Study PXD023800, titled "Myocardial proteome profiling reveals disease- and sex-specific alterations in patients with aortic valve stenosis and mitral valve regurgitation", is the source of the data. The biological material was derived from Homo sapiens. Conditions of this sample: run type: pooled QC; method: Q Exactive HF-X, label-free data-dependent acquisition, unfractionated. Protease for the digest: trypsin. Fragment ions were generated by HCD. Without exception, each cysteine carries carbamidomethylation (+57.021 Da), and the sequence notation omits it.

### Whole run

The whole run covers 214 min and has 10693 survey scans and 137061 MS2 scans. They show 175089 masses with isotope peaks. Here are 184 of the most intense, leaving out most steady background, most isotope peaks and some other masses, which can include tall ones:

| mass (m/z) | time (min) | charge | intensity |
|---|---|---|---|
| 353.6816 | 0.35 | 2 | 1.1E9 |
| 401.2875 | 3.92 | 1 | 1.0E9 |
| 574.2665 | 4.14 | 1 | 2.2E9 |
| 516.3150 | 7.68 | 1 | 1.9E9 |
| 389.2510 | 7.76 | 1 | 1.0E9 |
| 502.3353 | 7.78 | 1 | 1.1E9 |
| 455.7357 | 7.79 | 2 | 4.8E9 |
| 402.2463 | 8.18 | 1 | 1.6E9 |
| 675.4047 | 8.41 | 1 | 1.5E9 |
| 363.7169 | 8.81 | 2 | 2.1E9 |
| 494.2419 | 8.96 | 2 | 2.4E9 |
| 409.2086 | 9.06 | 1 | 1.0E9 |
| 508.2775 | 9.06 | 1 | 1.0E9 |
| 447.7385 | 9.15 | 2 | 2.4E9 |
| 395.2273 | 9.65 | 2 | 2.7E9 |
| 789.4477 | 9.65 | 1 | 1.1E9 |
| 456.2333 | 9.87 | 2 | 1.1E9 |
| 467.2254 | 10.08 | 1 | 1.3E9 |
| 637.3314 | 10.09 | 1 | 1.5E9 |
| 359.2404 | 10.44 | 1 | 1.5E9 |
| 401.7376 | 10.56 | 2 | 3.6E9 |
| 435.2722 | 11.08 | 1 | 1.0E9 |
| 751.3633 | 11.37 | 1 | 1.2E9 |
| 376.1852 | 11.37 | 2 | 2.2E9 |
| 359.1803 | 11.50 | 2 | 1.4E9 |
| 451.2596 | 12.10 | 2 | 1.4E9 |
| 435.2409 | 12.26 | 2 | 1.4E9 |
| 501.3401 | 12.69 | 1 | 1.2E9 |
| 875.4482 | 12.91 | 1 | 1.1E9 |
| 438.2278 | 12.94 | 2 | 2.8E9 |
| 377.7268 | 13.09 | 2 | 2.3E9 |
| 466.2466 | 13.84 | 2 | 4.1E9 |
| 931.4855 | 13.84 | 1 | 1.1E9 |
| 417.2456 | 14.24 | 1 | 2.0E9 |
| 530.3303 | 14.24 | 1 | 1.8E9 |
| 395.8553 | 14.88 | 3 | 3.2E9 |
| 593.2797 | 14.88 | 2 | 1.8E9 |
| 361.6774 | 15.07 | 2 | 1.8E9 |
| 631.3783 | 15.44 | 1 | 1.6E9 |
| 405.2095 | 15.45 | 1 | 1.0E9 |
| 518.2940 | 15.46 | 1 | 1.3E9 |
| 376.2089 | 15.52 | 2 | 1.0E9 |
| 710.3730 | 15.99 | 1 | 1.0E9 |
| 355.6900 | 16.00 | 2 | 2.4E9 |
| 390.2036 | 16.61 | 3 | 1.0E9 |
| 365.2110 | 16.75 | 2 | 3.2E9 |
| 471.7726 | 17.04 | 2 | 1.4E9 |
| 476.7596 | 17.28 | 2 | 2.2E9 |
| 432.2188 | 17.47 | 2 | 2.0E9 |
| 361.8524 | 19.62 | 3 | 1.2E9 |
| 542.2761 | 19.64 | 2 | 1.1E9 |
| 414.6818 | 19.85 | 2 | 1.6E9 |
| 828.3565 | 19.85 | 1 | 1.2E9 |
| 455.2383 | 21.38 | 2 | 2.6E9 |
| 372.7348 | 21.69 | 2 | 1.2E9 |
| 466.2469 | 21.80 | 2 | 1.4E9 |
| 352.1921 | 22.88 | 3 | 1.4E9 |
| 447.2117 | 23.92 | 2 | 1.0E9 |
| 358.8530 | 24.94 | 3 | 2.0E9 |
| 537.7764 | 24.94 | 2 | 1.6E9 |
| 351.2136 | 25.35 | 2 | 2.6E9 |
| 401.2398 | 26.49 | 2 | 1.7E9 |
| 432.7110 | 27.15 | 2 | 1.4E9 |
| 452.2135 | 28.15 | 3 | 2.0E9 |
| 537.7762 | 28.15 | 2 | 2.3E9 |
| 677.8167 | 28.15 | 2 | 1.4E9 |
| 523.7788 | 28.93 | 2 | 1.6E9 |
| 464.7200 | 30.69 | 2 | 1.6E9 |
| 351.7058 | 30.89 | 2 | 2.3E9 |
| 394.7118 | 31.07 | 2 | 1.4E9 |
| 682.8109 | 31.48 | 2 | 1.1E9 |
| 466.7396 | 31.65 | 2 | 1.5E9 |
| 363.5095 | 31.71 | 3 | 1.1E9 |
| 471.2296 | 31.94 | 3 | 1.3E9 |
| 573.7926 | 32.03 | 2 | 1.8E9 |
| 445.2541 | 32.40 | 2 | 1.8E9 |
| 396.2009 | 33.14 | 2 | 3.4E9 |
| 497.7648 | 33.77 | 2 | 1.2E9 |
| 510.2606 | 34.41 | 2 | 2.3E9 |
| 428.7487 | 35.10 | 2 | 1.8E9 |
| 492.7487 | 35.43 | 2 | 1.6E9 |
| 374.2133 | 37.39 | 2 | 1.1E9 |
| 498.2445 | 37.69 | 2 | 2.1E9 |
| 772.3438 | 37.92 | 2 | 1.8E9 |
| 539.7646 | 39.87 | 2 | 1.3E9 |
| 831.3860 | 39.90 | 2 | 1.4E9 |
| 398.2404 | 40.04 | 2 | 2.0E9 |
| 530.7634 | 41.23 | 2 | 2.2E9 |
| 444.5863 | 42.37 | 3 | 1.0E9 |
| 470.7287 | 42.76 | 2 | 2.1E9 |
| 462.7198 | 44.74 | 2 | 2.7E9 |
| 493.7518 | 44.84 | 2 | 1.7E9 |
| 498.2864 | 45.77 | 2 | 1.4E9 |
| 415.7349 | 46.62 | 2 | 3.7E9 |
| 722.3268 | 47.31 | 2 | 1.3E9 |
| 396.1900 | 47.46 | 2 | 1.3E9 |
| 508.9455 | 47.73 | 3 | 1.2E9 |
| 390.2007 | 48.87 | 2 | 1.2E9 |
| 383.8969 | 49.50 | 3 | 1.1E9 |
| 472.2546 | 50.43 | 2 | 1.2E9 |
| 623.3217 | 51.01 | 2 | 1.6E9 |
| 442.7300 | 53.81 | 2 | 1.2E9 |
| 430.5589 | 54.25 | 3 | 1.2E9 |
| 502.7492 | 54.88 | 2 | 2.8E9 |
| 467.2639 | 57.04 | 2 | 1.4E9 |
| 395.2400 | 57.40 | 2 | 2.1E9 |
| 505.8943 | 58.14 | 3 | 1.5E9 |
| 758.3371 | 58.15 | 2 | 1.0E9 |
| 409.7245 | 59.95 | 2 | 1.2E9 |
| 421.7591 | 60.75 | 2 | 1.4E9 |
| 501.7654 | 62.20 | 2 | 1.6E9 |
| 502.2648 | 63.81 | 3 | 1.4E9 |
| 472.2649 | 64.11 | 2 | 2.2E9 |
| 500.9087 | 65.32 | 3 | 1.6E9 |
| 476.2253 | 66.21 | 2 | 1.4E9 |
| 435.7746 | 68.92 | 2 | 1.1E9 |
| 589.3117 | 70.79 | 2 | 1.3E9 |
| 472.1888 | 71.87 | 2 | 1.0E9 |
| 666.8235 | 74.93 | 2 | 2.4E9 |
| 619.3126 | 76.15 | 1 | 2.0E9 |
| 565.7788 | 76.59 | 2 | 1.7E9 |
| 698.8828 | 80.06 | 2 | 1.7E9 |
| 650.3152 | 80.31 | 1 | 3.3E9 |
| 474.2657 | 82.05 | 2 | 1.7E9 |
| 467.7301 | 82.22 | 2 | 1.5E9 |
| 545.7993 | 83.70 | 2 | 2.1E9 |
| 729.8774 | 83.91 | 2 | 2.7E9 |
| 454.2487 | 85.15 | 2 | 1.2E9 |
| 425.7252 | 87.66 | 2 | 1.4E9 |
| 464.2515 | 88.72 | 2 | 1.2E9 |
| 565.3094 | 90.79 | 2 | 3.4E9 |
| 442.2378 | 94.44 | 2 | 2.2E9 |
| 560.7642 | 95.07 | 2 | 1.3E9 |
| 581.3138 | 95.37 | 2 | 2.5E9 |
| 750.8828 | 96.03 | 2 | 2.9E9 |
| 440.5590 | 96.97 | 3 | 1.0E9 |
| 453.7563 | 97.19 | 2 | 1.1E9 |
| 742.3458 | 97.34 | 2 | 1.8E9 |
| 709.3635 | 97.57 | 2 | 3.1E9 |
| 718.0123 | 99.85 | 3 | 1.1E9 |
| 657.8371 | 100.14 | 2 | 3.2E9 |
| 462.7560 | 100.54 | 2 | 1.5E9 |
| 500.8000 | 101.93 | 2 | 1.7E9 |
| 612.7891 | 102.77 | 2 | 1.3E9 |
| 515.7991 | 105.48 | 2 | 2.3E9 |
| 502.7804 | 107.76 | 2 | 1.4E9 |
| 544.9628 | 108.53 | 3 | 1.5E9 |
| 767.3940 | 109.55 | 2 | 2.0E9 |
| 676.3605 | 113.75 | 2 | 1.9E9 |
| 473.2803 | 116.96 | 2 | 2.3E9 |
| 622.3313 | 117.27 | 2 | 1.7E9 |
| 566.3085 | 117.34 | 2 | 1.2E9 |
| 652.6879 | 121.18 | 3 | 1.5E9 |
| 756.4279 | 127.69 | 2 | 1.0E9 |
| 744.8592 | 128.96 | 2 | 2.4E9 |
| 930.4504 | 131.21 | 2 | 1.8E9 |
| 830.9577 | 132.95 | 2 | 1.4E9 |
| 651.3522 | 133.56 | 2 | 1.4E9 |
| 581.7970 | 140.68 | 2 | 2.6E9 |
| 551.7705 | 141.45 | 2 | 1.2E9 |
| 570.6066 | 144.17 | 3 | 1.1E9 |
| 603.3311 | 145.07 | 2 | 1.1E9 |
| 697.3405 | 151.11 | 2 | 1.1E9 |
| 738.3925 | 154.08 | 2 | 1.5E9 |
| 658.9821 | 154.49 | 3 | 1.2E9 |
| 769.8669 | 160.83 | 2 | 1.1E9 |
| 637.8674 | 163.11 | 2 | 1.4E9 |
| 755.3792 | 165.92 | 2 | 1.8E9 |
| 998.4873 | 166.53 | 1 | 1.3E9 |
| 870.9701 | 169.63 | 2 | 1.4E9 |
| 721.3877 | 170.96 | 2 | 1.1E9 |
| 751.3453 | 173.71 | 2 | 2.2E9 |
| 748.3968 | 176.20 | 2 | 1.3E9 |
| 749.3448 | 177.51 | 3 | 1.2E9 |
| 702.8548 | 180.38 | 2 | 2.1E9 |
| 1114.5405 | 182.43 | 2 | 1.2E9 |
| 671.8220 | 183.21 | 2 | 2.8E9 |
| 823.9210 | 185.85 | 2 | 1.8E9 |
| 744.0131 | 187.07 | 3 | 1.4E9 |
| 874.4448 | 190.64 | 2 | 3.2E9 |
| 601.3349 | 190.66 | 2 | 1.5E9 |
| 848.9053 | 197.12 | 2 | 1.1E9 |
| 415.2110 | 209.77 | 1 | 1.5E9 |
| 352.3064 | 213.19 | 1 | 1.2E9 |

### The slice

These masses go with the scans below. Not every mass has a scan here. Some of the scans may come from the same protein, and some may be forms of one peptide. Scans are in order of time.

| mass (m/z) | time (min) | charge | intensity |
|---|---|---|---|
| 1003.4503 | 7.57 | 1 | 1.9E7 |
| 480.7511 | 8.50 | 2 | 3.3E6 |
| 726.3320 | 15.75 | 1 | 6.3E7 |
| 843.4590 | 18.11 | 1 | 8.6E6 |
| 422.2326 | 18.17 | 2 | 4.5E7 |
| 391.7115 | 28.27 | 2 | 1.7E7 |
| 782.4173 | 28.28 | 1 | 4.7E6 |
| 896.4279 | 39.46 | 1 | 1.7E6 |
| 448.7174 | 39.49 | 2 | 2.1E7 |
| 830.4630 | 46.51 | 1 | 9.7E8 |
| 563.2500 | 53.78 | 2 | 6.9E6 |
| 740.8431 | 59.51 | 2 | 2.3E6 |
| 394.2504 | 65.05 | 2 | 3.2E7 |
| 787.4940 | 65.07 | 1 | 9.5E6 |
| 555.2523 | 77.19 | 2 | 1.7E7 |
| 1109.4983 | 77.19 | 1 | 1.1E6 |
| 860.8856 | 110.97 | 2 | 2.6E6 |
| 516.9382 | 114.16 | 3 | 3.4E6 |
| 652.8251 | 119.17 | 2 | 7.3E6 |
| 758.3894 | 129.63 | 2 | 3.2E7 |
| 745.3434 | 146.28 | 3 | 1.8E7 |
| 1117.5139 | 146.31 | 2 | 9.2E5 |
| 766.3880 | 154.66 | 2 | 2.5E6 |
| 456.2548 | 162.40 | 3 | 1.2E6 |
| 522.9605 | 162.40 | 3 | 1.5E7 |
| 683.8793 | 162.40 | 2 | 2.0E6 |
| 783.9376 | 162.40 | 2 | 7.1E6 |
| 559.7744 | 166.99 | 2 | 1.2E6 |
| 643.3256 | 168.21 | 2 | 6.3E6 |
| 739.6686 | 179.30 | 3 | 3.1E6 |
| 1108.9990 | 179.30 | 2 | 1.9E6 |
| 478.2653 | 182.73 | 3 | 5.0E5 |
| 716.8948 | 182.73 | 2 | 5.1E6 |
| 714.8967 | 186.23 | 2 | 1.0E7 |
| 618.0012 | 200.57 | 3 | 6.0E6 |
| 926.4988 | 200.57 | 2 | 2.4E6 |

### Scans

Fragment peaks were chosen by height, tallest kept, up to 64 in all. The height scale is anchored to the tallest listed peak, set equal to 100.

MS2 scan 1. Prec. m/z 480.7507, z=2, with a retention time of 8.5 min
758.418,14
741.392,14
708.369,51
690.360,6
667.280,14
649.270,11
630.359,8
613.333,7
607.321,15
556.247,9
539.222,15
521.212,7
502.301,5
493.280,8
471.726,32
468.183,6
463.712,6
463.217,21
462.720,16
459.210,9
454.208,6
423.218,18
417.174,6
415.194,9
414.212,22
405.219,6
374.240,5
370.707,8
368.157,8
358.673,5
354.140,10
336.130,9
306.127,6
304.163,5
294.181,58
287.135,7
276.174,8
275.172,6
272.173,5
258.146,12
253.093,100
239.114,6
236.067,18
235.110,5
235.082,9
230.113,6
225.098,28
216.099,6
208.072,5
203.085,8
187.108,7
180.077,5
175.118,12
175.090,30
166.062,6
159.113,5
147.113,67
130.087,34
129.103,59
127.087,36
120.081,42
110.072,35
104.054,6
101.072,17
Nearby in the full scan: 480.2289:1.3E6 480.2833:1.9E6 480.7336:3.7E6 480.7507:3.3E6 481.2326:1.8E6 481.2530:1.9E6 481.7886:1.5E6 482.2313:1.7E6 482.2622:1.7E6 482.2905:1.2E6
Candidates, best first:
- AMQQQVQK, 0.99
Protein: Hsp70-binding protein 1 (HSPBP1, Q9NZL4)
Fragment matches:
m/z 101.07: immonium Q
m/z 104.05: immonium M
m/z 129.10: y1-H2O
m/z 130.09: y1-NH3
m/z 147.11: y1
m/z 175.09: a2
m/z 203.09: b2
m/z 258.15: y2-NH3
m/z 275.17: y2
m/z 374.24: y3
m/z 502.30: y4
m/z 613.33: y5-NH3
m/z 630.36: y5
m/z 741.39: y6-NH3
m/z 758.42: y6
Probable co-eluting peptide: DHTNAQFK (2+), giving b2 253.09, y2 294.18, b3 354.14, b4 468.18, y4 493.28, b5 539.22, y5 607.32, b6 667.28, y6 708.37

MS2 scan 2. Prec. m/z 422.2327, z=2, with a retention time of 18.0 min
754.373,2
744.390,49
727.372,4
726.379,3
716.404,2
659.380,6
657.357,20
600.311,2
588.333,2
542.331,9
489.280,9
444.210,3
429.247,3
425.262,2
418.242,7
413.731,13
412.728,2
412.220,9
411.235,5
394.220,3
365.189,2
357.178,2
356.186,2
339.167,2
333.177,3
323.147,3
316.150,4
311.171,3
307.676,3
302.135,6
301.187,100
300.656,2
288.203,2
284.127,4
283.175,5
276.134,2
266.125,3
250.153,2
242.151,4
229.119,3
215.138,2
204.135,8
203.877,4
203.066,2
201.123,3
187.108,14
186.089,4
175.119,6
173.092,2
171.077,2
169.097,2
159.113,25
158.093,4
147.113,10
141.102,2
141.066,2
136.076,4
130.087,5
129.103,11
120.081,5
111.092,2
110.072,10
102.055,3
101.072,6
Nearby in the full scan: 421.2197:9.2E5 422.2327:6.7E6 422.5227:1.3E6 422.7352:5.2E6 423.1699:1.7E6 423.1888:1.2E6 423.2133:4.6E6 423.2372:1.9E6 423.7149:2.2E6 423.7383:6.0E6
Candidates, best first:
- VSDLQPGK, 0.99
Protein: Myomesin-3 (MYOM3, Q5VTT5)
Fragment matches:
m/z 101.07: immonium Q
m/z 129.10: y1-H2O
m/z 130.09: y1-NH3
m/z 147.11: y1
m/z 159.11: a2
m/z 169.10: b2-H2O
m/z 187.11: b2
m/z 201.12: int(DL-CO)
m/z 203.07: int(SD)
m/z 204.14: y2
m/z 229.12: int(DL)
m/z 242.15: int(LQ)
m/z 283.18: y3-H2O
m/z 284.13: b3-H2O
m/z 301.19: y3
m/z 302.14: b3
m/z 316.15: int(SDL)
m/z 357.18: int(DLQ)
m/z 411.24: y4-H2O
m/z 412.22: y4-NH3
m/z 429.25: y4
m/z 444.21: int(SDLQ)
m/z 542.33: y5
m/z 657.36: y6
m/z 726.38: y7-H2O
m/z 744.39: y7

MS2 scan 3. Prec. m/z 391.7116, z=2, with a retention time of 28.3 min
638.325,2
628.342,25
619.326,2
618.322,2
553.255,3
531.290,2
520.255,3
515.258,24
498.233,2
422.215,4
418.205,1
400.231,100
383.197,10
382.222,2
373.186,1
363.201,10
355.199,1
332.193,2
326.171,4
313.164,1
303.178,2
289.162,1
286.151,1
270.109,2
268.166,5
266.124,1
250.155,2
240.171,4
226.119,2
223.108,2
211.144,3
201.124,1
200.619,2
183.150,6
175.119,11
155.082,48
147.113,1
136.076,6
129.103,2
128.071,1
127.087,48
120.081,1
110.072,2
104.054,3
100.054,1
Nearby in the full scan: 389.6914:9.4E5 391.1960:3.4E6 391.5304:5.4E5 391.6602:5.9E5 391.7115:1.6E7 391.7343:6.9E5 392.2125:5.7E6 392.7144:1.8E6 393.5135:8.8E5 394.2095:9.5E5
Candidates, best first:
- GPLDPQR, 0.99
Protein: Myomesin-3 (MYOM3, Q5VTT5)
Fragment matches:
m/z 127.09: a2
m/z 155.08: b2
m/z 175.12: y1
m/z 183.15: int(PL-CO)
m/z 211.14: int(PL)
m/z 226.12: int(PQ)
m/z 240.17: a3
m/z 250.16: b3-H2O
m/z 268.17: b3
m/z 286.15: y2-NH3
m/z 303.18: y2
m/z 326.17: int(PLD)
m/z 355.20: a4
m/z 363.20: y6++
m/z 382.22: y3-H2O
m/z 383.20: b4
m/z 400.23: y3
m/z 498.23: y4-NH3
m/z 515.26: y4
m/z 628.34: y5

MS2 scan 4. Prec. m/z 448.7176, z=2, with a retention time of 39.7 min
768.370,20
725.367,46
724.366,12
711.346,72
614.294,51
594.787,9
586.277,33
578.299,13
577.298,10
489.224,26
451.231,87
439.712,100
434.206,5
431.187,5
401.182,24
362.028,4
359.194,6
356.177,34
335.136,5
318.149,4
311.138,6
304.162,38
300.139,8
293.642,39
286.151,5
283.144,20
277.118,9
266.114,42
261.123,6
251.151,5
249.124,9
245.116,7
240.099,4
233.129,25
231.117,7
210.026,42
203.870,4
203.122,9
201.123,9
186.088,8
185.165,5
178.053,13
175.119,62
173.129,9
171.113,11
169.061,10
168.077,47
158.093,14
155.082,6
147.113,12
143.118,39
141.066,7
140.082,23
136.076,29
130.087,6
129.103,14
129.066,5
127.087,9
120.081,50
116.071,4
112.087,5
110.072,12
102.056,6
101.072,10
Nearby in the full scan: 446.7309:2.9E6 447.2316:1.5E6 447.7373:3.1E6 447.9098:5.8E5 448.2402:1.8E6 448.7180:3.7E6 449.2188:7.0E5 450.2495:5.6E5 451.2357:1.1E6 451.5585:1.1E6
Candidates, best first:
- QGPYFER, 0.99
Protein: Myomesin-3 (MYOM3, Q5VTT5)
Fragment matches:
m/z 101.07: a1
m/z 102.06: immonium E
m/z 112.09: immonium R-NH3
m/z 120.08: immonium F
m/z 127.09: int(GP-CO)
m/z 136.08: immonium Y
m/z 155.08: int(GP)
m/z 158.09: a2
m/z 168.08: b2-H2O
m/z 169.06: b2-NH3
m/z 175.12: y1
m/z 186.09: b2
m/z 233.13: int(PY-CO)
m/z 249.12: int(FE-CO)
m/z 261.12: int(PY)
m/z 266.11: b3-NH3
m/z 277.12: int(FE)
m/z 283.14: b3
m/z 286.15: y2-H2O
m/z 304.16: y2
m/z 311.14: int(YF)
m/z 356.18: y5++
m/z 434.21: y3-NH3
m/z 439.71: prec-H2O++
m/z 451.23: y3
m/z 614.29: y4
m/z 711.35: y5
m/z 768.37: y6

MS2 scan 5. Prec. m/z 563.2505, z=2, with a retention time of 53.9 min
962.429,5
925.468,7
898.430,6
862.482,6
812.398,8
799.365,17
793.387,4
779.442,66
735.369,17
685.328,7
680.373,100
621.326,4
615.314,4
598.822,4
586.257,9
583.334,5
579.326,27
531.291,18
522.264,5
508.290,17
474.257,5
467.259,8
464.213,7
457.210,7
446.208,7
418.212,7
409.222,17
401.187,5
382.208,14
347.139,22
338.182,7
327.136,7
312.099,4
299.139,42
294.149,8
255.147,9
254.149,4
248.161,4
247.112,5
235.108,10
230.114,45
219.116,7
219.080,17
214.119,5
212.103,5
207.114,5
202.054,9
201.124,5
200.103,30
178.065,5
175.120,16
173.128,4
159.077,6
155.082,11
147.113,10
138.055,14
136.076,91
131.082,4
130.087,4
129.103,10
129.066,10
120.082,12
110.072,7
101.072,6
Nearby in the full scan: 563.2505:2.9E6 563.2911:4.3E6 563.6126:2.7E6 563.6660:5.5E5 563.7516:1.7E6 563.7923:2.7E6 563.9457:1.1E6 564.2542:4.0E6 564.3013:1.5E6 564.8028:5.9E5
Candidates, best first:
- YYNVEYM[Oxidation]K, 0.99
Protein: Myomesin-3 (MYOM3, Q5VTT5)
Fragment matches:
m/z 129.10: y1-H2O
m/z 130.09: y1-NH3
m/z 136.08: immonium Y
m/z 147.11: y1
m/z 294.15: y2
m/z 299.14: a2
m/z 327.14: b2
m/z 457.21: y3
m/z 586.26: y4
m/z 621.33: y5-CH4SO
m/z 685.33: y5
m/z 735.37: y6-CH4SO
m/z 799.37: y6
m/z 898.43: y7-CH4SO
m/z 962.43: y7
Probable co-eluting peptide: GAAM[Oxidation]VTAVAYR (2+), giving b2 129.07, y1 175.12, b3 200.10, y2 338.18, b4 347.14, y3 409.22, b5 446.21, y4 508.29, y5 579.33, y6 680.37, y7 779.44

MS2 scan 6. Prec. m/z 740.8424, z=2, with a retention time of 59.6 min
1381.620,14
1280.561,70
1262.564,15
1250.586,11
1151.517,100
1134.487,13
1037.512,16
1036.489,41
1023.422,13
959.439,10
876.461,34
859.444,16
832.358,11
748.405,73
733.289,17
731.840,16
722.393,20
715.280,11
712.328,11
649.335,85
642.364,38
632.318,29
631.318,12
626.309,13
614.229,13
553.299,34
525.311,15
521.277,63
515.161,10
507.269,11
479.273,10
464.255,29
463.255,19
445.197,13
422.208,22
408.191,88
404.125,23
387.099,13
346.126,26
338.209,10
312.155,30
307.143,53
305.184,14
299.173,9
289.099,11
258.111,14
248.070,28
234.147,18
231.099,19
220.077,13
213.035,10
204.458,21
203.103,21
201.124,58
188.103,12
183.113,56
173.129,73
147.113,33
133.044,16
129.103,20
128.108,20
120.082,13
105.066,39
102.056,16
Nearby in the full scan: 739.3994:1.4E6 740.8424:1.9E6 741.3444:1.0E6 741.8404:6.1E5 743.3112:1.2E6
Candidates, best first:
- VTEDCQVQLTCK, 0.99
Protein: Myomesin-3 (MYOM3, Q5VTT5)
Fragment matches:
m/z 102.06: immonium E
m/z 129.10: y1-H2O
m/z 133.04: immonium C(cam)
m/z 147.11: y1
m/z 173.13: a2
m/z 183.11: b2-H2O
m/z 201.12: b2
m/z 203.10: int(TE-CO)
m/z 231.10: int(TE)
m/z 289.10: int(CQ)
m/z 307.14: y2
m/z 312.16: b3-H2O
m/z 346.13: int(TED)
m/z 404.13: int(DCQ)
m/z 408.19: y3
m/z 445.20: b4
m/z 521.28: y4
m/z 631.32: y5-H2O
m/z 632.32: y5-NH3
m/z 649.34: y5
m/z 715.28: b6-H2O
m/z 731.84: prec-H2O++
m/z 733.29: b6
m/z 748.41: y6
m/z 832.36: b7
m/z 859.44: y7-NH3
m/z 876.46: y7
m/z 1036.49: y8
m/z 1134.49: y9-NH3
m/z 1151.52: y9
m/z 1262.56: y10-H2O
m/z 1280.56: y10
m/z 1381.62: y11

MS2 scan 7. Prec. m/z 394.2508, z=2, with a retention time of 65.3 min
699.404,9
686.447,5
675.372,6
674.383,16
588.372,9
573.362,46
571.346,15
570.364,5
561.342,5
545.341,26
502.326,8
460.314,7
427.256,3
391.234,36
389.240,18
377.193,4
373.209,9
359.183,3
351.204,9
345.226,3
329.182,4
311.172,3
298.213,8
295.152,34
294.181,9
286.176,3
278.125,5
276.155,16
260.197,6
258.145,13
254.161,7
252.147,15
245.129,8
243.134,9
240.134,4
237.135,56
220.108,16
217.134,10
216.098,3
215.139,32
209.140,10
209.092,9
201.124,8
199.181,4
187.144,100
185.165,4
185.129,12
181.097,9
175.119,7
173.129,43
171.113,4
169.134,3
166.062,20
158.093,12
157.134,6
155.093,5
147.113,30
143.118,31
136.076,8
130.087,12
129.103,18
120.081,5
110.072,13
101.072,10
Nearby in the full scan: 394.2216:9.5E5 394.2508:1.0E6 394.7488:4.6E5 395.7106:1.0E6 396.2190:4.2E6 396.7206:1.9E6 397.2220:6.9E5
Candidates, best first:
- TLAIIEK, 0.99
Protein: Myomesin-3 (MYOM3, Q5VTT5)
Fragment matches:
m/z 129.10: y1-H2O
m/z 130.09: y1-NH3
m/z 147.11: y1
m/z 187.14: a2
m/z 215.14: b2
m/z 258.15: y2-H2O
m/z 276.16: y2
m/z 286.18: b3
m/z 298.21: int(LAI)
m/z 389.24: y3
m/z 427.26: int(AIIE)
m/z 502.33: y4
m/z 573.36: y5
m/z 686.45: y6

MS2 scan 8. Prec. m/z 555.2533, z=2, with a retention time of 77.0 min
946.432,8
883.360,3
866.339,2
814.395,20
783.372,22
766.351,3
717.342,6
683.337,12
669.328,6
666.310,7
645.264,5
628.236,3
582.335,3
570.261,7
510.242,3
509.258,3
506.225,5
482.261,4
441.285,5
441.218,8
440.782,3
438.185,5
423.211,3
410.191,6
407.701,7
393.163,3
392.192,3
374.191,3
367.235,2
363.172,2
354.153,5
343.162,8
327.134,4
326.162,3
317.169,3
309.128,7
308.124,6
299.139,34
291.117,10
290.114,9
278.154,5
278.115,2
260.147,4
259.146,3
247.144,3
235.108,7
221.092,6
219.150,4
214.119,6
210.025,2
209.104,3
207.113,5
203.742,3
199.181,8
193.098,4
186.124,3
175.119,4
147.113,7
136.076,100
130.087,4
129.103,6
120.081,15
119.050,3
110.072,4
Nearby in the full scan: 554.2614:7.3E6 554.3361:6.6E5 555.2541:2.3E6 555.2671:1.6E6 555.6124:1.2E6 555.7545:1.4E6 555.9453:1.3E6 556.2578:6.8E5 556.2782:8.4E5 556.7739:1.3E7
Against scan 5, the neutral mass is about 15.99 Da lighter. Recurring here: that scan's b2 and y1. Moved by the same mass: scan 5's y2 to 278.15, y3 to 441.22, y4 to 570.26, y5 to 669.33, y6 to 783.37.
Candidates, best first:
- YYNVEYMK, 0.99
Protein: Myomesin-3 (MYOM3, Q5VTT5)
Fragment matches:
m/z 129.10: y1-H2O
m/z 130.09: y1-NH3
m/z 136.08: immonium Y
m/z 147.11: y1
m/z 186.12: int(NV-CO)
m/z 214.12: int(NV)
m/z 278.12: int(YN)
m/z 278.15: y2
m/z 299.14: a2
m/z 309.13: b2-H2O
m/z 326.16: y5-H2O++
m/z 327.13: b2
m/z 343.16: int(NVE)
m/z 392.19: y6++
m/z 441.22: y3
m/z 506.23: int(YNVE)
m/z 570.26: y4
m/z 669.33: y5
m/z 766.35: y6-NH3
m/z 783.37: y6
m/z 946.43: y7
Probable co-eluting peptide: PGLVDSNPAPPESQEK (3+), giving b4 367.24, b5 482.26, b7 683.34, y6 717.34, y7 814.40

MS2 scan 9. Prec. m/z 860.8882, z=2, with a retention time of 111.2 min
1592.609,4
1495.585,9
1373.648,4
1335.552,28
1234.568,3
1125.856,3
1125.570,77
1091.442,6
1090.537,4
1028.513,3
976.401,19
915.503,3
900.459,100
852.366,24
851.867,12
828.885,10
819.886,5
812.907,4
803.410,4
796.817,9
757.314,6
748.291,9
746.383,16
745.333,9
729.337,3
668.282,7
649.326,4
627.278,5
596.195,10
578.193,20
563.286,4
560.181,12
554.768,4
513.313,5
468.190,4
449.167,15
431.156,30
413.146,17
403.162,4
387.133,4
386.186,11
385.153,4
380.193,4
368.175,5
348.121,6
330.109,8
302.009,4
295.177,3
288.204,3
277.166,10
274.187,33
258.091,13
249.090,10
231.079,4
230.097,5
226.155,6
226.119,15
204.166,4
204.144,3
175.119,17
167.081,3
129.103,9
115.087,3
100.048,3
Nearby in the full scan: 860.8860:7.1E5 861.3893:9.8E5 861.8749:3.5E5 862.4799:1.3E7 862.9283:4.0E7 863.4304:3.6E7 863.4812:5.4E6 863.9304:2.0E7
Candidates, best first:
- EW[Dioxidation]TM[Oxidation]PQPGPPYDVR, 0.90
Protein: Myomesin-3 (MYOM3, Q5VTT5)
Fragment matches:
m/z 175.12: y1
m/z 226.12: int(PQ)
m/z 231.08: int(TM[Oxidation]-H2O)
m/z 249.09: int(TM[Oxidation])
m/z 274.19: y2
m/z 330.11: b2-H2O
m/z 348.12: b2
m/z 380.19: int(PQPG)
m/z 431.16: b3-H2O
m/z 449.17: b3
m/z 554.77: y10-NH3++
m/z 563.29: y10++
m/z 578.19: b4-H2O
m/z 596.20: b4
m/z 627.28: int(PGPPYD)
m/z 649.33: y5
m/z 746.38: y6
m/z 757.31: b6-CH4SO
m/z 803.41: y7
m/z 828.89: prec-CH4SO++
m/z 851.87: prec-H2O++
m/z 852.37: prec-NH3++
m/z 900.46: y8
m/z 1028.51: y9
m/z 1125.57: y10
m/z 1373.65: y12

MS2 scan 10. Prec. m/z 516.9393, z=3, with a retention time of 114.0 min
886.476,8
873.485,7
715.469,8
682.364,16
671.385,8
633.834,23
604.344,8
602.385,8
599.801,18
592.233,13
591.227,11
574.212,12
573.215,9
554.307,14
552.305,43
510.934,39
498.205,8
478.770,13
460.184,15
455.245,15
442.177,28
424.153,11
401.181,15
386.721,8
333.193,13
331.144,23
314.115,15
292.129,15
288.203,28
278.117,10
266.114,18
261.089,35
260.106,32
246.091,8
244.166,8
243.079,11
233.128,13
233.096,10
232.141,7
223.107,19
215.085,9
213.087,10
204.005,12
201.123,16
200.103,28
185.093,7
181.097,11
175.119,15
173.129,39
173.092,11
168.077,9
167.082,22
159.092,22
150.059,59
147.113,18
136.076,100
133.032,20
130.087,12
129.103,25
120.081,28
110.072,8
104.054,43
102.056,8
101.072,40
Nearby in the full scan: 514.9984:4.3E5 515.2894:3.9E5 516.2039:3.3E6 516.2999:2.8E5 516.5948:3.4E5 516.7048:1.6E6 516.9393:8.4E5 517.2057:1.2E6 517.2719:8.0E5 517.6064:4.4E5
Candidates, best first:
- QGPYFERPLQWK, 0.99
Protein: Myomesin-3 (MYOM3, Q5VTT5)
Fragment matches:
m/z 101.07: a1
m/z 102.06: immonium E
m/z 120.08: immonium F
m/z 129.10: y1-H2O
m/z 130.09: y1-NH3
m/z 136.08: immonium Y
m/z 147.11: y1
m/z 159.09: immonium W
m/z 168.08: b2-H2O
m/z 266.11: b3-NH3
m/z 333.19: y2
m/z 455.25: y10+++
m/z 478.77: y7++
m/z 510.93: prec-H2O+++
m/z 552.31: y8++
m/z 599.80: b10-H2O++
m/z 633.83: y9++
m/z 671.39: y5
m/z 682.36: y10++

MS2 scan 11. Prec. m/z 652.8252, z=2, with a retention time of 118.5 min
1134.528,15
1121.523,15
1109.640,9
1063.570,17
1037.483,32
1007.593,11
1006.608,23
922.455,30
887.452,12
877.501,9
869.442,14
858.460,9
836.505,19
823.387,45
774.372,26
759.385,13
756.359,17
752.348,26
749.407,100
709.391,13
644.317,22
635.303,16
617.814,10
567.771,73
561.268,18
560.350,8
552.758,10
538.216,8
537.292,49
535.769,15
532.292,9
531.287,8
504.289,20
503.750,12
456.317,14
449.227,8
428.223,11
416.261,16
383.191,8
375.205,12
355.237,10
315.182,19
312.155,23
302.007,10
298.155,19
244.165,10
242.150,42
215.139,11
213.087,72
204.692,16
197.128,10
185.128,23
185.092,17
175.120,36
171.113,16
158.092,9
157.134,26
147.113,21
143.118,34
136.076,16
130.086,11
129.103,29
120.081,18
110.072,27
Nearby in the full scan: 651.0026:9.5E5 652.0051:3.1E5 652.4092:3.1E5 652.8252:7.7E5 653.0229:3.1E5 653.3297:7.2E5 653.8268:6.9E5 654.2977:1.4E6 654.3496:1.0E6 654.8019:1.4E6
Candidates, best first:
- GLPDVATIM[Oxidation]EDK, 0.99
Protein: Myomesin-3 (MYOM3, Q5VTT5)
Fragment matches:
m/z 129.10: y1-H2O
m/z 130.09: y1-NH3
m/z 143.12: a2
m/z 147.11: y1
m/z 171.11: b2
m/z 312.16: int(PDV)
m/z 383.19: b4
m/z 535.77: y10-CH4SO++
m/z 538.22: y4
m/z 567.77: y10++
m/z 644.32: prec-NH3++
m/z 752.35: y6
m/z 759.39: y7-CH4SO
m/z 823.39: y7
m/z 858.46: y8-CH4SO
m/z 922.46: y8
m/z 1037.48: y9
m/z 1134.53: y10

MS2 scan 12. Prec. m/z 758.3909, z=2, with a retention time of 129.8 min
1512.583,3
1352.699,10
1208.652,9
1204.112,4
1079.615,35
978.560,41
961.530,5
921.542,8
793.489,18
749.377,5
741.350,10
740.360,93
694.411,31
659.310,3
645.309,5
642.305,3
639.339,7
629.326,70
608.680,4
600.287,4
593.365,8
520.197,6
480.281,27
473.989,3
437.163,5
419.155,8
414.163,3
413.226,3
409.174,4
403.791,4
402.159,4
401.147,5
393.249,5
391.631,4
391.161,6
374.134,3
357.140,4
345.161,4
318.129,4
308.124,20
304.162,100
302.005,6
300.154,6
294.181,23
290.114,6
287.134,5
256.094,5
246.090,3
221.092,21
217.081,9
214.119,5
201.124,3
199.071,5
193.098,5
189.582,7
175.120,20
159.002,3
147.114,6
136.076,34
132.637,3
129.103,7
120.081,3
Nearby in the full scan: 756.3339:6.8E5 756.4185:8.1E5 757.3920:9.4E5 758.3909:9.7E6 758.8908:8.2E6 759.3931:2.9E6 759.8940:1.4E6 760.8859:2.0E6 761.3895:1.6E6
Candidates, best first:
- YGSETGQVTISVFK, 0.99
Protein: Myomesin-3 (MYOM3, Q5VTT5)
Fragment matches:
m/z 120.08: immonium F
m/z 129.10: y1-H2O
m/z 136.08: immonium Y
m/z 147.11: y1
m/z 193.10: a2
m/z 199.07: int(SE-H2O)
m/z 201.12: int(VT)
m/z 217.08: int(SE)
m/z 221.09: b2
m/z 287.13: int(TGQ)
m/z 290.11: b3-H2O
m/z 294.18: y2
m/z 308.12: b3
m/z 318.13: int(SET)
m/z 393.25: y3
m/z 409.17: a4
m/z 419.16: b4-H2O
m/z 437.16: b4
m/z 480.28: y4
m/z 593.37: y5
m/z 639.34: y12-H2O++
m/z 694.41: y6
m/z 749.38: prec-H2O++
m/z 793.49: y7
m/z 921.54: y8
m/z 961.53: y9-NH3
m/z 978.56: y9
m/z 1079.62: y10
m/z 1208.65: y11
m/z 1352.70: y13

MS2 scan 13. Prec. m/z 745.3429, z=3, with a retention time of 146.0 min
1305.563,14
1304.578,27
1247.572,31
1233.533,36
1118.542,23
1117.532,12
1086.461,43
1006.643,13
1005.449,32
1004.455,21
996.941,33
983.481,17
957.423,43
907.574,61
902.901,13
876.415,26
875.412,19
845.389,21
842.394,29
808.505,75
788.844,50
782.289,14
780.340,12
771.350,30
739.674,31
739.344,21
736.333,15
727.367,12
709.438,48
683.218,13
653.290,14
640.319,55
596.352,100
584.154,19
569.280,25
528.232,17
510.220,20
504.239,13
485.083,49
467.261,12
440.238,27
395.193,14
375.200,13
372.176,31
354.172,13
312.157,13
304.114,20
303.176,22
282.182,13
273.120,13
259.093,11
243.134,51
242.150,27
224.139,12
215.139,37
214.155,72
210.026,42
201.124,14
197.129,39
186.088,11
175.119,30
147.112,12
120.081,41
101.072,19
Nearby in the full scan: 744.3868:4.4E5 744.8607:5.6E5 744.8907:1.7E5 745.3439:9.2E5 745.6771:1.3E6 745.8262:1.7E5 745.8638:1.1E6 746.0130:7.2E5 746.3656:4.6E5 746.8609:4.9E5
Candidates, best first:
- QLSTDLSGQAFEDAMAEHQR, 0.99
Protein: Myomesin-3 (MYOM3, Q5VTT5)
Fragment matches:
m/z 101.07: a1
m/z 120.08: immonium F
m/z 175.12: y1
m/z 186.09: int(GQ)
m/z 201.12: int(LS)
m/z 214.16: a2
m/z 224.14: b2-H2O
m/z 242.15: b2
m/z 273.12: int(SGQ)
m/z 303.18: y2
m/z 304.11: int(STD)
m/z 312.16: b3-NH3
m/z 440.24: y3
m/z 528.23: b5-NH3
m/z 569.28: y4
m/z 640.32: y5
m/z 727.37: b7-H2O
m/z 736.33: y13-H2O++
m/z 739.34: prec-H2O+++
m/z 739.67: prec-NH3+++
m/z 771.35: y6
m/z 780.34: y14-NH3++
m/z 788.84: y14++
m/z 842.39: y7
m/z 845.39: y15++
m/z 902.90: y16++
m/z 957.42: y8
m/z 983.48: b10-H2O
m/z 996.94: y18++
m/z 1086.46: y9
m/z 1233.53: y10
m/z 1304.58: y11
Probable co-eluting peptide: IEELEEEIEAER (2+), giving b2 243.13, b3 372.18, y3 375.20, y4 504.24, y7 875.41, y8 1004.46, y9 1117.53

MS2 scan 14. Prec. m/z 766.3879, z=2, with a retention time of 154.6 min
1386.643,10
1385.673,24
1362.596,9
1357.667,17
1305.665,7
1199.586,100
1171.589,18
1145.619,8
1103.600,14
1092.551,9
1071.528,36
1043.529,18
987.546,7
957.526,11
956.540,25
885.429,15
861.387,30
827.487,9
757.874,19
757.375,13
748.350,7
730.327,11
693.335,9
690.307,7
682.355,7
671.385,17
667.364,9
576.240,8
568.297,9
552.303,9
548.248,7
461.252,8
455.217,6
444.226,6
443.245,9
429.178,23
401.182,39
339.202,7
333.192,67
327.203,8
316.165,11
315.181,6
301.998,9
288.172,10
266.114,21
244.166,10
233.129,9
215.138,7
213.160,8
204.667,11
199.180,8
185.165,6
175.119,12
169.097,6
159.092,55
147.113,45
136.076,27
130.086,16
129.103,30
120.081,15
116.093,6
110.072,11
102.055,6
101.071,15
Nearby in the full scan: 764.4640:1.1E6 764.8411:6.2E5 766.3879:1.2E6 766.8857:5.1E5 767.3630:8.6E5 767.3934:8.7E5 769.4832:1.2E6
Compared with scan 10, this peptide measures about 17.03 Da lighter. Recurring here: that scan's y1, y2, y5, y8++ and y10++.
Candidates, best first:
- [Gln->pyro-Glu]-QGPYFERPLQWK, 0.99
Protein: Myomesin-3 (MYOM3, Q5VTT5)
Fragment matches:
m/z 101.07: immonium Q
m/z 102.06: immonium E
m/z 120.08: immonium F
m/z 129.10: y1-H2O
m/z 130.09: y1-NH3
m/z 136.08: immonium Y
m/z 147.11: y1
m/z 159.09: immonium W
m/z 266.11: b3
m/z 315.18: y2-H2O
m/z 316.17: y2-NH3
m/z 333.19: y2
m/z 339.20: int(PLQ)
m/z 401.18: a4
m/z 429.18: b4
m/z 444.23: y3-NH3
m/z 461.25: y3
m/z 548.25: a5
m/z 552.30: y8++
m/z 576.24: b5
m/z 671.39: y5
m/z 682.36: y10++
m/z 693.34: b11++
m/z 757.38: prec-H2O++
m/z 757.87: prec-NH3++
m/z 827.49: y6
m/z 861.39: b7
m/z 956.54: y7
m/z 1043.53: a9
m/z 1071.53: b9
m/z 1103.60: y8
m/z 1171.59: a10
m/z 1199.59: b10
m/z 1357.67: a11
m/z 1385.67: b11

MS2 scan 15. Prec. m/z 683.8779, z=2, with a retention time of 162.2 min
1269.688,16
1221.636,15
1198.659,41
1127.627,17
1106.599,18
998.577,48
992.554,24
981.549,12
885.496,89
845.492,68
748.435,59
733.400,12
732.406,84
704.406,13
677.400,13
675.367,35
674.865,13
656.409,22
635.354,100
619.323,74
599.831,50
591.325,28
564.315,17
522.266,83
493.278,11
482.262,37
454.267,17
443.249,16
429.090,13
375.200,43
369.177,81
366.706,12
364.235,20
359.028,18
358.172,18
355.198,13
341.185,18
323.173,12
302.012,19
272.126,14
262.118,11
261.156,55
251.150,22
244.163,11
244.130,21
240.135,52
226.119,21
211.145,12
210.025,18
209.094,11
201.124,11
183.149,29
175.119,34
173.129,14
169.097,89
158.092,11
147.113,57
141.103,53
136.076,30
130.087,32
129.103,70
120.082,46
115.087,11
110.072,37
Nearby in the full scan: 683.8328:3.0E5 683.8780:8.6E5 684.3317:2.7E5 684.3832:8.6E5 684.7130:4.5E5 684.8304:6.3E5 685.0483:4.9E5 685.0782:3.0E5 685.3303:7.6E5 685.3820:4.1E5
Candidates, best first:
- PAAELHLIFNNK, 0.99
Protein: Myomesin-3 (MYOM3, Q5VTT5)
Fragment matches:
m/z 110.07: immonium H
m/z 120.08: immonium F
m/z 129.10: y1-H2O
m/z 130.09: y1-NH3
m/z 141.10: a2
m/z 147.11: y1
m/z 169.10: b2
m/z 240.14: b3
m/z 244.13: y2-NH3
m/z 251.15: int(LH)
m/z 261.16: y2
m/z 262.12: int(FN)
m/z 272.13: int(AAE)
m/z 341.19: a4
m/z 358.17: y3-NH3
m/z 364.24: int(LHL)
m/z 366.71: b7++
m/z 369.18: b4
m/z 375.20: y3
m/z 443.25: y7++
m/z 454.27: a5
m/z 482.26: b5
m/z 493.28: int(ELHL)
m/z 522.27: y4
m/z 564.32: y9++
m/z 591.33: y10-NH3++
m/z 599.83: y10++
m/z 619.32: b6
m/z 635.35: y5
m/z 674.87: prec-H2O++
m/z 675.37: prec-NH3++
m/z 704.41: a7
m/z 732.41: b7
m/z 748.44: y6
m/z 845.49: b8
m/z 885.50: y7
m/z 981.55: y8-NH3
m/z 992.55: b9
m/z 998.58: y8
m/z 1106.60: b10
m/z 1127.63: y9
m/z 1198.66: y10
m/z 1269.69: y11

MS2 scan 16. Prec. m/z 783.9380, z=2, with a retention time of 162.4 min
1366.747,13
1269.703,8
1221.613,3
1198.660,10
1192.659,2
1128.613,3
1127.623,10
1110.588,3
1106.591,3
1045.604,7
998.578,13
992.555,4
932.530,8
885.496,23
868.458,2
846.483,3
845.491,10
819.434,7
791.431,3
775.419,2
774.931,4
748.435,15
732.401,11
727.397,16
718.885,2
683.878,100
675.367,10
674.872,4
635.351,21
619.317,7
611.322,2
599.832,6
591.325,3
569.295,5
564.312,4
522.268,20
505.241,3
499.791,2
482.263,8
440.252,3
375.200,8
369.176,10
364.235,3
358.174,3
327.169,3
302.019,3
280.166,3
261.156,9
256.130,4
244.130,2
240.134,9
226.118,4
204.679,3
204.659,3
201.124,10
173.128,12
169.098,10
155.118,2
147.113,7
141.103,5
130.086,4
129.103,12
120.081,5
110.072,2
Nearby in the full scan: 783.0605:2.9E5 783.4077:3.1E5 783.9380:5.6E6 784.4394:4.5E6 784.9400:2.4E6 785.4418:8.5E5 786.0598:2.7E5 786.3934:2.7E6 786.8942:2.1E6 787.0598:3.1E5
Relative to scan 15, this peptide measures about 200.12 Da heavier. The two peak together, so the shorter may have broken off the longer in the ion source. Shared peaks include scan 15's y6, y7, y8, y9, y9++, y10, y10++ and y11. Shifted by that mass: scan 15's b3 to 440.25 (b5 here), b4 to 569.30 (b6 here), b6 to 819.43 (b8 here), b7 to 932.53 (b9 here), b8 to 1045.60 (b10 here).
Candidates, best first:
- LSPAAELHLIFNNK, 0.99
Protein: Myomesin-3 (MYOM3, Q5VTT5)
Fragment matches:
m/z 110.07: immonium H
m/z 120.08: immonium F
m/z 129.10: y1-H2O
m/z 130.09: y1-NH3
m/z 141.10: int(PA-CO)
m/z 147.11: y1
m/z 169.10: int(PA)
m/z 173.13: a2
m/z 201.12: b2
m/z 240.13: int(PAA)
m/z 244.13: y2-NH3
m/z 256.13: int(SPA)
m/z 261.16: y2
m/z 280.17: b3-H2O
m/z 327.17: int(SPAA)
m/z 358.17: y3-NH3
m/z 364.24: int(LHL)
m/z 369.18: int(PAAE)
m/z 375.20: y3
m/z 440.25: b5
m/z 482.26: int(PAAEL)
m/z 499.79: y8++
m/z 505.24: y4-NH3
m/z 522.27: y4
m/z 564.31: y9++
m/z 569.30: b6
m/z 591.33: y10-NH3++
m/z 599.83: y10++
m/z 619.32: int(PAAELH)
m/z 635.35: y5
m/z 674.87: y12-H2O++
m/z 675.37: y12-NH3++
m/z 683.88: y12++
m/z 718.89: y13-NH3++
m/z 727.40: y13++
m/z 748.44: y6
m/z 774.93: prec-H2O++
m/z 775.42: prec-NH3++
m/z 819.43: b8
m/z 885.50: y7
m/z 932.53: b9
m/z 998.58: y8
m/z 1045.60: b10
m/z 1110.59: y9-NH3
m/z 1127.62: y9
m/z 1198.66: y10
m/z 1269.70: y11
m/z 1366.75: y12

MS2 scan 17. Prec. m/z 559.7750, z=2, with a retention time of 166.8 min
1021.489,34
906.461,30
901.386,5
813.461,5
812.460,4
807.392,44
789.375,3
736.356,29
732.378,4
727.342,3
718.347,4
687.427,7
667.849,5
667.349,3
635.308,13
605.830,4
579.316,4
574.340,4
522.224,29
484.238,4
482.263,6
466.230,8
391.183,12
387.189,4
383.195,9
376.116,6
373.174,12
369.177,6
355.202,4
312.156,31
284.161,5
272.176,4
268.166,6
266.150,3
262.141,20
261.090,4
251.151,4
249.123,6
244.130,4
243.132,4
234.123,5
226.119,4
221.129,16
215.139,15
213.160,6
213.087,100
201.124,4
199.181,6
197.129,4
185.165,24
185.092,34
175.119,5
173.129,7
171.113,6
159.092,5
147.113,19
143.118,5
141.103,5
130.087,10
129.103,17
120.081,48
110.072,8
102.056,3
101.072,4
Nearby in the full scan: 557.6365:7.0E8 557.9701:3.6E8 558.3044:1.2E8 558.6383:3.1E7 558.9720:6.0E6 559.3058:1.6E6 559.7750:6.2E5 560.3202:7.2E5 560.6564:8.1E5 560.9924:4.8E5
Candidates, best first:
- PDVATIMEDK, 0.99
Protein: Myomesin-3 (MYOM3, Q5VTT5)
Fragment matches:
m/z 102.06: immonium E
m/z 129.10: y1-H2O
m/z 130.09: y1-NH3
m/z 143.12: int(VA-CO)
m/z 147.11: y1
m/z 171.11: int(VA)
m/z 185.09: a2
m/z 197.13: int(TI-H2O)
m/z 213.09: b2
m/z 215.14: int(TI)
m/z 244.13: y2-H2O
m/z 261.09: int(ME)
m/z 262.14: y2
m/z 284.16: a3
m/z 312.16: b3
m/z 373.17: y3-H2O
m/z 376.12: int(MED)
m/z 383.20: b4
m/z 387.19: int(DVAT)
m/z 391.18: y3
m/z 466.23: b5-H2O
m/z 484.24: b5
m/z 522.22: y4
m/z 579.32: b6-H2O
m/z 635.31: y5
m/z 718.35: y6-H2O
m/z 736.36: y6
m/z 789.38: y7-H2O
m/z 807.39: y7
m/z 906.46: y8
m/z 1021.49: y9

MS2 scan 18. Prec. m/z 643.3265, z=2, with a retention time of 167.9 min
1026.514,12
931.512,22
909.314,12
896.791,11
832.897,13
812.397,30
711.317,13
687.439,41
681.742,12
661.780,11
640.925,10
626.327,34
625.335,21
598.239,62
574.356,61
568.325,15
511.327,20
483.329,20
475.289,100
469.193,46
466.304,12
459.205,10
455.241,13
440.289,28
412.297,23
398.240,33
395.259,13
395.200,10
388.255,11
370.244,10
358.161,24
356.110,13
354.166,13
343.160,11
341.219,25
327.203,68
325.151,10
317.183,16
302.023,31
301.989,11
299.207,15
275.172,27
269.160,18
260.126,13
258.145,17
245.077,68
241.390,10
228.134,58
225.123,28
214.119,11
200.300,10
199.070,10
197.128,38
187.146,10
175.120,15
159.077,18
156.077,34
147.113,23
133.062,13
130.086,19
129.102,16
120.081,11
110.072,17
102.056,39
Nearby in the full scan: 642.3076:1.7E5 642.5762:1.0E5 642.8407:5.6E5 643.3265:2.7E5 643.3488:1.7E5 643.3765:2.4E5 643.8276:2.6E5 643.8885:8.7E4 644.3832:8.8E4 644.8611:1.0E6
Candidates, best first:
- TGTTLDEIWLH, 0.90
Protein: Myomesin-3 (MYOM3, Q5VTT5)
Fragment matches:
m/z 102.06: immonium E
m/z 110.07: immonium H
m/z 156.08: y1
m/z 159.08: b2
m/z 260.13: b3
m/z 269.16: y2
m/z 343.16: b4-H2O
m/z 455.24: y3
m/z 568.33: y4
m/z 812.40: y6
m/z 1026.51: y8

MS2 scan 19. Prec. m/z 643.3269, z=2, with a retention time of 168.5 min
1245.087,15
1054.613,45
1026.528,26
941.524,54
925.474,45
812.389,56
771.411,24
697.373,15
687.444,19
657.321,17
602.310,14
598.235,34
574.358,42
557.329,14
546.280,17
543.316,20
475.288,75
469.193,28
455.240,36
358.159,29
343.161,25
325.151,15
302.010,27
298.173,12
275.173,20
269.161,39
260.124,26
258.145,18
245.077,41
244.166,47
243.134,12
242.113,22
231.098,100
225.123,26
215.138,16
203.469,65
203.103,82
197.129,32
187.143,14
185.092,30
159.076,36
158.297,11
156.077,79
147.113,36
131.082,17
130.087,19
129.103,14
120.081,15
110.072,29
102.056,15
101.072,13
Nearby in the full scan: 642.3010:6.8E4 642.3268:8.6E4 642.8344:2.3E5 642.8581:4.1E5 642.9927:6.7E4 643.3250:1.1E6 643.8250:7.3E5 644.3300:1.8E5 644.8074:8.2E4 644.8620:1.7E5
The same precursor as scan 18. Shared peaks include that scan's b2, b3, y1, y2, y3, y6 and y8.
Candidates, best first:
- TGTTLDEIWLH, 0.99
Protein: Myomesin-3 (MYOM3, Q5VTT5)
Fragment matches:
m/z 102.06: immonium E
m/z 110.07: immonium H
m/z 131.08: a2
m/z 156.08: y1
m/z 159.08: b2
m/z 242.11: b3-H2O
m/z 260.12: b3
m/z 269.16: y2
m/z 343.16: b4-H2O
m/z 358.16: int(LDE)
m/z 455.24: y3
m/z 697.37: y5
m/z 812.39: y6
m/z 925.47: y7
m/z 1026.53: y8

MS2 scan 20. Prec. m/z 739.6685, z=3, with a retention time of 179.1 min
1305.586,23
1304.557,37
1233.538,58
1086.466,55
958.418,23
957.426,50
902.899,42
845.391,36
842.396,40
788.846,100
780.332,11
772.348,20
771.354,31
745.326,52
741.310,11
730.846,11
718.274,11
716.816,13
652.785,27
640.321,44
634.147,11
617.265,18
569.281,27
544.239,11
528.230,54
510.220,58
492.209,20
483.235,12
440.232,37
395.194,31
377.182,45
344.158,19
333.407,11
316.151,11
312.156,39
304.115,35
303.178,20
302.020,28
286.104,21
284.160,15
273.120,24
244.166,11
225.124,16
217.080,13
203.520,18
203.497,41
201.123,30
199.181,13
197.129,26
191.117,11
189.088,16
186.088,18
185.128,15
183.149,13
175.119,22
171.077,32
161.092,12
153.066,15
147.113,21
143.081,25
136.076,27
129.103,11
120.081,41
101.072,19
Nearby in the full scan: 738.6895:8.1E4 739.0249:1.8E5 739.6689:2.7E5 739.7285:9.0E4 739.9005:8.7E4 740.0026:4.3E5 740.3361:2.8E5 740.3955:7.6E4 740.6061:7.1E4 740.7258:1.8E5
Relative to scan 13, this peptide measures about 17.02 Da lighter. Shared peaks include scan 13's y7, y8, y9, y10, y11, y14++, y15++ and y16++. Moved by the same mass: that scan's b2 to 225.12.
Candidates, best first:
- [Gln->pyro-Glu]-QLSTDLSGQAFEDAMAEHQR, 0.99
Protein: Myomesin-3 (MYOM3, Q5VTT5)
Fragment matches:
m/z 101.07: immonium Q
m/z 120.08: immonium F
m/z 161.09: int(ST-CO)
m/z 171.08: int(ST-H2O)
m/z 175.12: y1
m/z 186.09: int(GQ)
m/z 189.09: int(ST)
m/z 197.13: a2
m/z 201.12: int(LS)
m/z 217.08: int(TD)
m/z 225.12: b2
m/z 273.12: int(SGQ)
m/z 284.16: a3
m/z 286.10: int(STD-H2O)
m/z 303.18: y2
m/z 304.12: int(STD)
m/z 312.16: b3
m/z 316.15: int(DLS)
m/z 344.16: int(SGQA)
m/z 377.18: y6-H2O++
m/z 395.19: b4-H2O
m/z 440.23: y3
m/z 510.22: b5-H2O
m/z 528.23: b5
m/z 569.28: y4
m/z 617.27: y10++
m/z 640.32: y5
m/z 652.79: y11++
m/z 716.82: y12++
m/z 745.33: y13++
m/z 771.35: y6
m/z 780.33: y14-NH3++
m/z 788.85: y14++
m/z 842.40: y7
m/z 845.39: y15++
m/z 902.90: y16++
m/z 957.43: y8
m/z 1086.47: y9
m/z 1233.54: y10
m/z 1304.56: y11

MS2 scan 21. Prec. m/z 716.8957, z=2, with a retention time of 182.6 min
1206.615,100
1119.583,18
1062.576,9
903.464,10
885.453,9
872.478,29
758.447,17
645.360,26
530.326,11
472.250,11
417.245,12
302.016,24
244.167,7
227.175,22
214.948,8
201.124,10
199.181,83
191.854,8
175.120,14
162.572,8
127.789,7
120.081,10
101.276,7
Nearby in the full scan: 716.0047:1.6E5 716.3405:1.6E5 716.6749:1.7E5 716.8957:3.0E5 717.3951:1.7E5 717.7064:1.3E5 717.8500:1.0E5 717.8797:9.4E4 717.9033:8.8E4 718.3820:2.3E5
Candidates, best first:
- LISGW[Trp->Kynurenin]NIDILER, 0.90
Protein: Myomesin-3 (MYOM3, Q5VTT5)
Fragment matches:
m/z 175.12: y1
m/z 199.18: a2
m/z 201.12: int(IS)
m/z 227.18: b2
m/z 417.25: y3
m/z 530.33: y4
m/z 645.36: y5
m/z 758.45: y6
m/z 872.48: y7
m/z 885.45: b8-H2O
m/z 903.46: b8
m/z 1062.58: y8
m/z 1119.58: y9
m/z 1206.62: y10

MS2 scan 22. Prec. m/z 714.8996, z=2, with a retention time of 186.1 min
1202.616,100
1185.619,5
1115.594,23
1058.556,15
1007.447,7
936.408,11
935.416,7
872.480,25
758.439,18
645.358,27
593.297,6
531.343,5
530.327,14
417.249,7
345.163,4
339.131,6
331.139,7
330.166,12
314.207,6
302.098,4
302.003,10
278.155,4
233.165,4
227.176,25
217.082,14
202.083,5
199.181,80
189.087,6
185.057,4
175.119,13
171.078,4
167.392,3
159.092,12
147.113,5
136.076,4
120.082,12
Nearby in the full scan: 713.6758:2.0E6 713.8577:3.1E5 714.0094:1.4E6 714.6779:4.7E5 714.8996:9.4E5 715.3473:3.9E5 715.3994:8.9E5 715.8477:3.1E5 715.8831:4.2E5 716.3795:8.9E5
Relative to scan 21, the neutral mass is about 3.99 Da lighter. The peaks in common include that scan's b2, y1, y3, y4, y5, y6 and y7. Moved by the same mass: that scan's y9 to 1115.59, y10 to 1202.62.
Candidates, best first:
- LISGWNIDILER, 0.99
Protein: Myomesin-3 (MYOM3, Q5VTT5)
Fragment matches:
m/z 159.09: immonium W
m/z 175.12: y1
m/z 199.18: a2
m/z 227.18: b2
m/z 314.21: b3
m/z 331.14: int(SGW)
m/z 417.25: y3
m/z 530.33: y4
m/z 593.30: y10-NH3++
m/z 645.36: y5
m/z 758.44: y6
m/z 872.48: y7
m/z 1058.56: y8
m/z 1115.59: y9
m/z 1202.62: y10

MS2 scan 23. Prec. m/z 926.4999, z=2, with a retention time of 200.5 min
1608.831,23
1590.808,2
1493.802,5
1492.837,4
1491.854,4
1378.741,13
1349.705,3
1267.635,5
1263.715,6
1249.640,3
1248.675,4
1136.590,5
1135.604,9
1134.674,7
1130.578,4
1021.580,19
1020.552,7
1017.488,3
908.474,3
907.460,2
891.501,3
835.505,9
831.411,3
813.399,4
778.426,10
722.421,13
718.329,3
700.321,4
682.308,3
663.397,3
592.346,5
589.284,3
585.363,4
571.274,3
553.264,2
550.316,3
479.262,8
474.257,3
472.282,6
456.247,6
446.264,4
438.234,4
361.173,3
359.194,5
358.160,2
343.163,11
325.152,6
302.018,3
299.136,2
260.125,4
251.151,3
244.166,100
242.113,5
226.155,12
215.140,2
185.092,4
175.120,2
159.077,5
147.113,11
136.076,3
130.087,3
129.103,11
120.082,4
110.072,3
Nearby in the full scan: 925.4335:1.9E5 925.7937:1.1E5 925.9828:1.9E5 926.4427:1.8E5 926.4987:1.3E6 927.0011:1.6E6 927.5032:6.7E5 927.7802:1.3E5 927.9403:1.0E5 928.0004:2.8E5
Compared with scan 19, the neutral mass is about 566.35 Da heavier. Recurring here: scan 19's b2 and b3. Moved by the same mass: that scan's y1 to 722.42 (y6 here), y2 to 835.51 (y7 here), y3 to 1021.58 (y8 here), y5 to 1263.72 (y10 here), y6 to 1378.74 (y11 here).
Candidates, best first:
- TGTTLDEIWLHILDPK, 0.99
Protein: Myomesin-3 (MYOM3, Q5VTT5)
Fragment matches:
m/z 110.07: immonium H
m/z 129.10: y1-H2O
m/z 130.09: y1-NH3
m/z 147.11: y1
m/z 159.08: b2
m/z 215.14: int(TL)
m/z 226.16: y2-H2O
m/z 242.11: b3-H2O
m/z 244.17: y2
m/z 251.15: int(LH)
m/z 260.13: b3
m/z 343.16: b4-H2O
m/z 358.16: int(LDE)
m/z 359.19: y3
m/z 361.17: b4
m/z 446.26: a5
m/z 456.25: b5-H2O
m/z 472.28: y4
m/z 474.26: b5
m/z 479.26: int(HILD)
m/z 550.32: int(IWLH)
m/z 571.27: b6-H2O
m/z 585.36: y5
m/z 589.28: b6
m/z 700.32: b7-H2O
m/z 718.33: b7
m/z 722.42: y6
m/z 813.40: b8-H2O
m/z 831.41: b8
m/z 835.51: y7
m/z 1017.49: b9
m/z 1021.58: y8
m/z 1130.58: b10
m/z 1134.67: y9
m/z 1263.72: y10
m/z 1267.64: b11
m/z 1378.74: y11
m/z 1493.80: b13
m/z 1590.81: b14-H2O
m/z 1608.83: b14

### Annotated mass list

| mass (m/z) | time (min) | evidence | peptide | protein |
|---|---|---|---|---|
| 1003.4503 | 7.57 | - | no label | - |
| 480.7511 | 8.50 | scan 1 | AMQQQVQK | HSPBP1 |
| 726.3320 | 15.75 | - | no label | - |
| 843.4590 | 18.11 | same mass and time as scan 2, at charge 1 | VSDLQPGK | MYOM3 |
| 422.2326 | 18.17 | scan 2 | VSDLQPGK | MYOM3 |
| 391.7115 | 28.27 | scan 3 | GPLDPQR | MYOM3 |
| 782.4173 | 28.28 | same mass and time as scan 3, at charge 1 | GPLDPQR | MYOM3 |
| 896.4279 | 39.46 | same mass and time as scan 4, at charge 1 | QGPYFER | MYOM3 |
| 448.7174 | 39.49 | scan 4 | QGPYFER | MYOM3 |
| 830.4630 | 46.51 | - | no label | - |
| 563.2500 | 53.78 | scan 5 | YYNVEYM[Oxidation]K | MYOM3 |
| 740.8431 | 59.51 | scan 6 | VTEDCQVQLTCK | MYOM3 |
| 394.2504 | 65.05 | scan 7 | TLAIIEK | MYOM3 |
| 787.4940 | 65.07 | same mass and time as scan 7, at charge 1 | TLAIIEK | MYOM3 |
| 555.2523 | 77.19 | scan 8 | YYNVEYMK | MYOM3 |
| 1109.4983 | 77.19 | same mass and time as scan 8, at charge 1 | YYNVEYMK | MYOM3 |
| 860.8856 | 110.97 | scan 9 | EW[Dioxidation]TM[Oxidation]PQPGPPYDVR | MYOM3 |
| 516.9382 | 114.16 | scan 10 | QGPYFERPLQWK | MYOM3 |
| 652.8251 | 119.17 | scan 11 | GLPDVATIM[Oxidation]EDK | MYOM3 |
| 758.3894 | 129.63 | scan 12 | YGSETGQVTISVFK | MYOM3 |
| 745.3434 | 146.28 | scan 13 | QLSTDLSGQAFEDAMAEHQR | MYOM3 |
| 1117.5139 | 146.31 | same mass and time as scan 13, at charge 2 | QLSTDLSGQAFEDAMAEHQR | MYOM3 |
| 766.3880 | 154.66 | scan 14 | [Gln->pyro-Glu]-QGPYFERPLQWK | MYOM3 |
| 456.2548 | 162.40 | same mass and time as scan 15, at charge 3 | PAAELHLIFNNK | MYOM3 |
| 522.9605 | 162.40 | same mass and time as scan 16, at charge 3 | LSPAAELHLIFNNK | MYOM3 |
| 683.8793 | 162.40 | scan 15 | PAAELHLIFNNK | MYOM3 |
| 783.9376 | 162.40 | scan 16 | LSPAAELHLIFNNK | MYOM3 |
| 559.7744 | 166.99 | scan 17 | PDVATIMEDK | MYOM3 |
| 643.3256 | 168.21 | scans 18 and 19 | TGTTLDEIWLH | MYOM3 |
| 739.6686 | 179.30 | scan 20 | [Gln->pyro-Glu]-QLSTDLSGQAFEDAMAEHQR | MYOM3 |
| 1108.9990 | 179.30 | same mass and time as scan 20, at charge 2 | [Gln->pyro-Glu]-QLSTDLSGQAFEDAMAEHQR | MYOM3 |
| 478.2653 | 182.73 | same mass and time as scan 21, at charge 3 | LISGW[Trp->Kynurenin]NIDILER | MYOM3 |
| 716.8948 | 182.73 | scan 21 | LISGW[Trp->Kynurenin]NIDILER | MYOM3 |
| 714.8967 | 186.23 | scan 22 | LISGWNIDILER | MYOM3 |
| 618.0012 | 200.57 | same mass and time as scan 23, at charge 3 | TGTTLDEIWLHILDPK | MYOM3 |
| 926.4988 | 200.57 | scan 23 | TGTTLDEIWLHILDPK | MYOM3 |

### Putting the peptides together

- Scans 2, 3, 4, 5, 6, 7, 8, 9, 10, 11, 12, 13, 14, 15, 16, 17, 18, 19, 20, 21, 22 and 23: 17 peptides of Myomesin-3 (MYOM3, Q5VTT5). These scans cover residues 796-809, 863-870, 938-944, 1008-1019, 1031-1044, 1118-1141, 1244-1251, 1269-1284, 1303-1322, 1325-1331, 1339-1350 and 1413-1426 of its 1437 residues.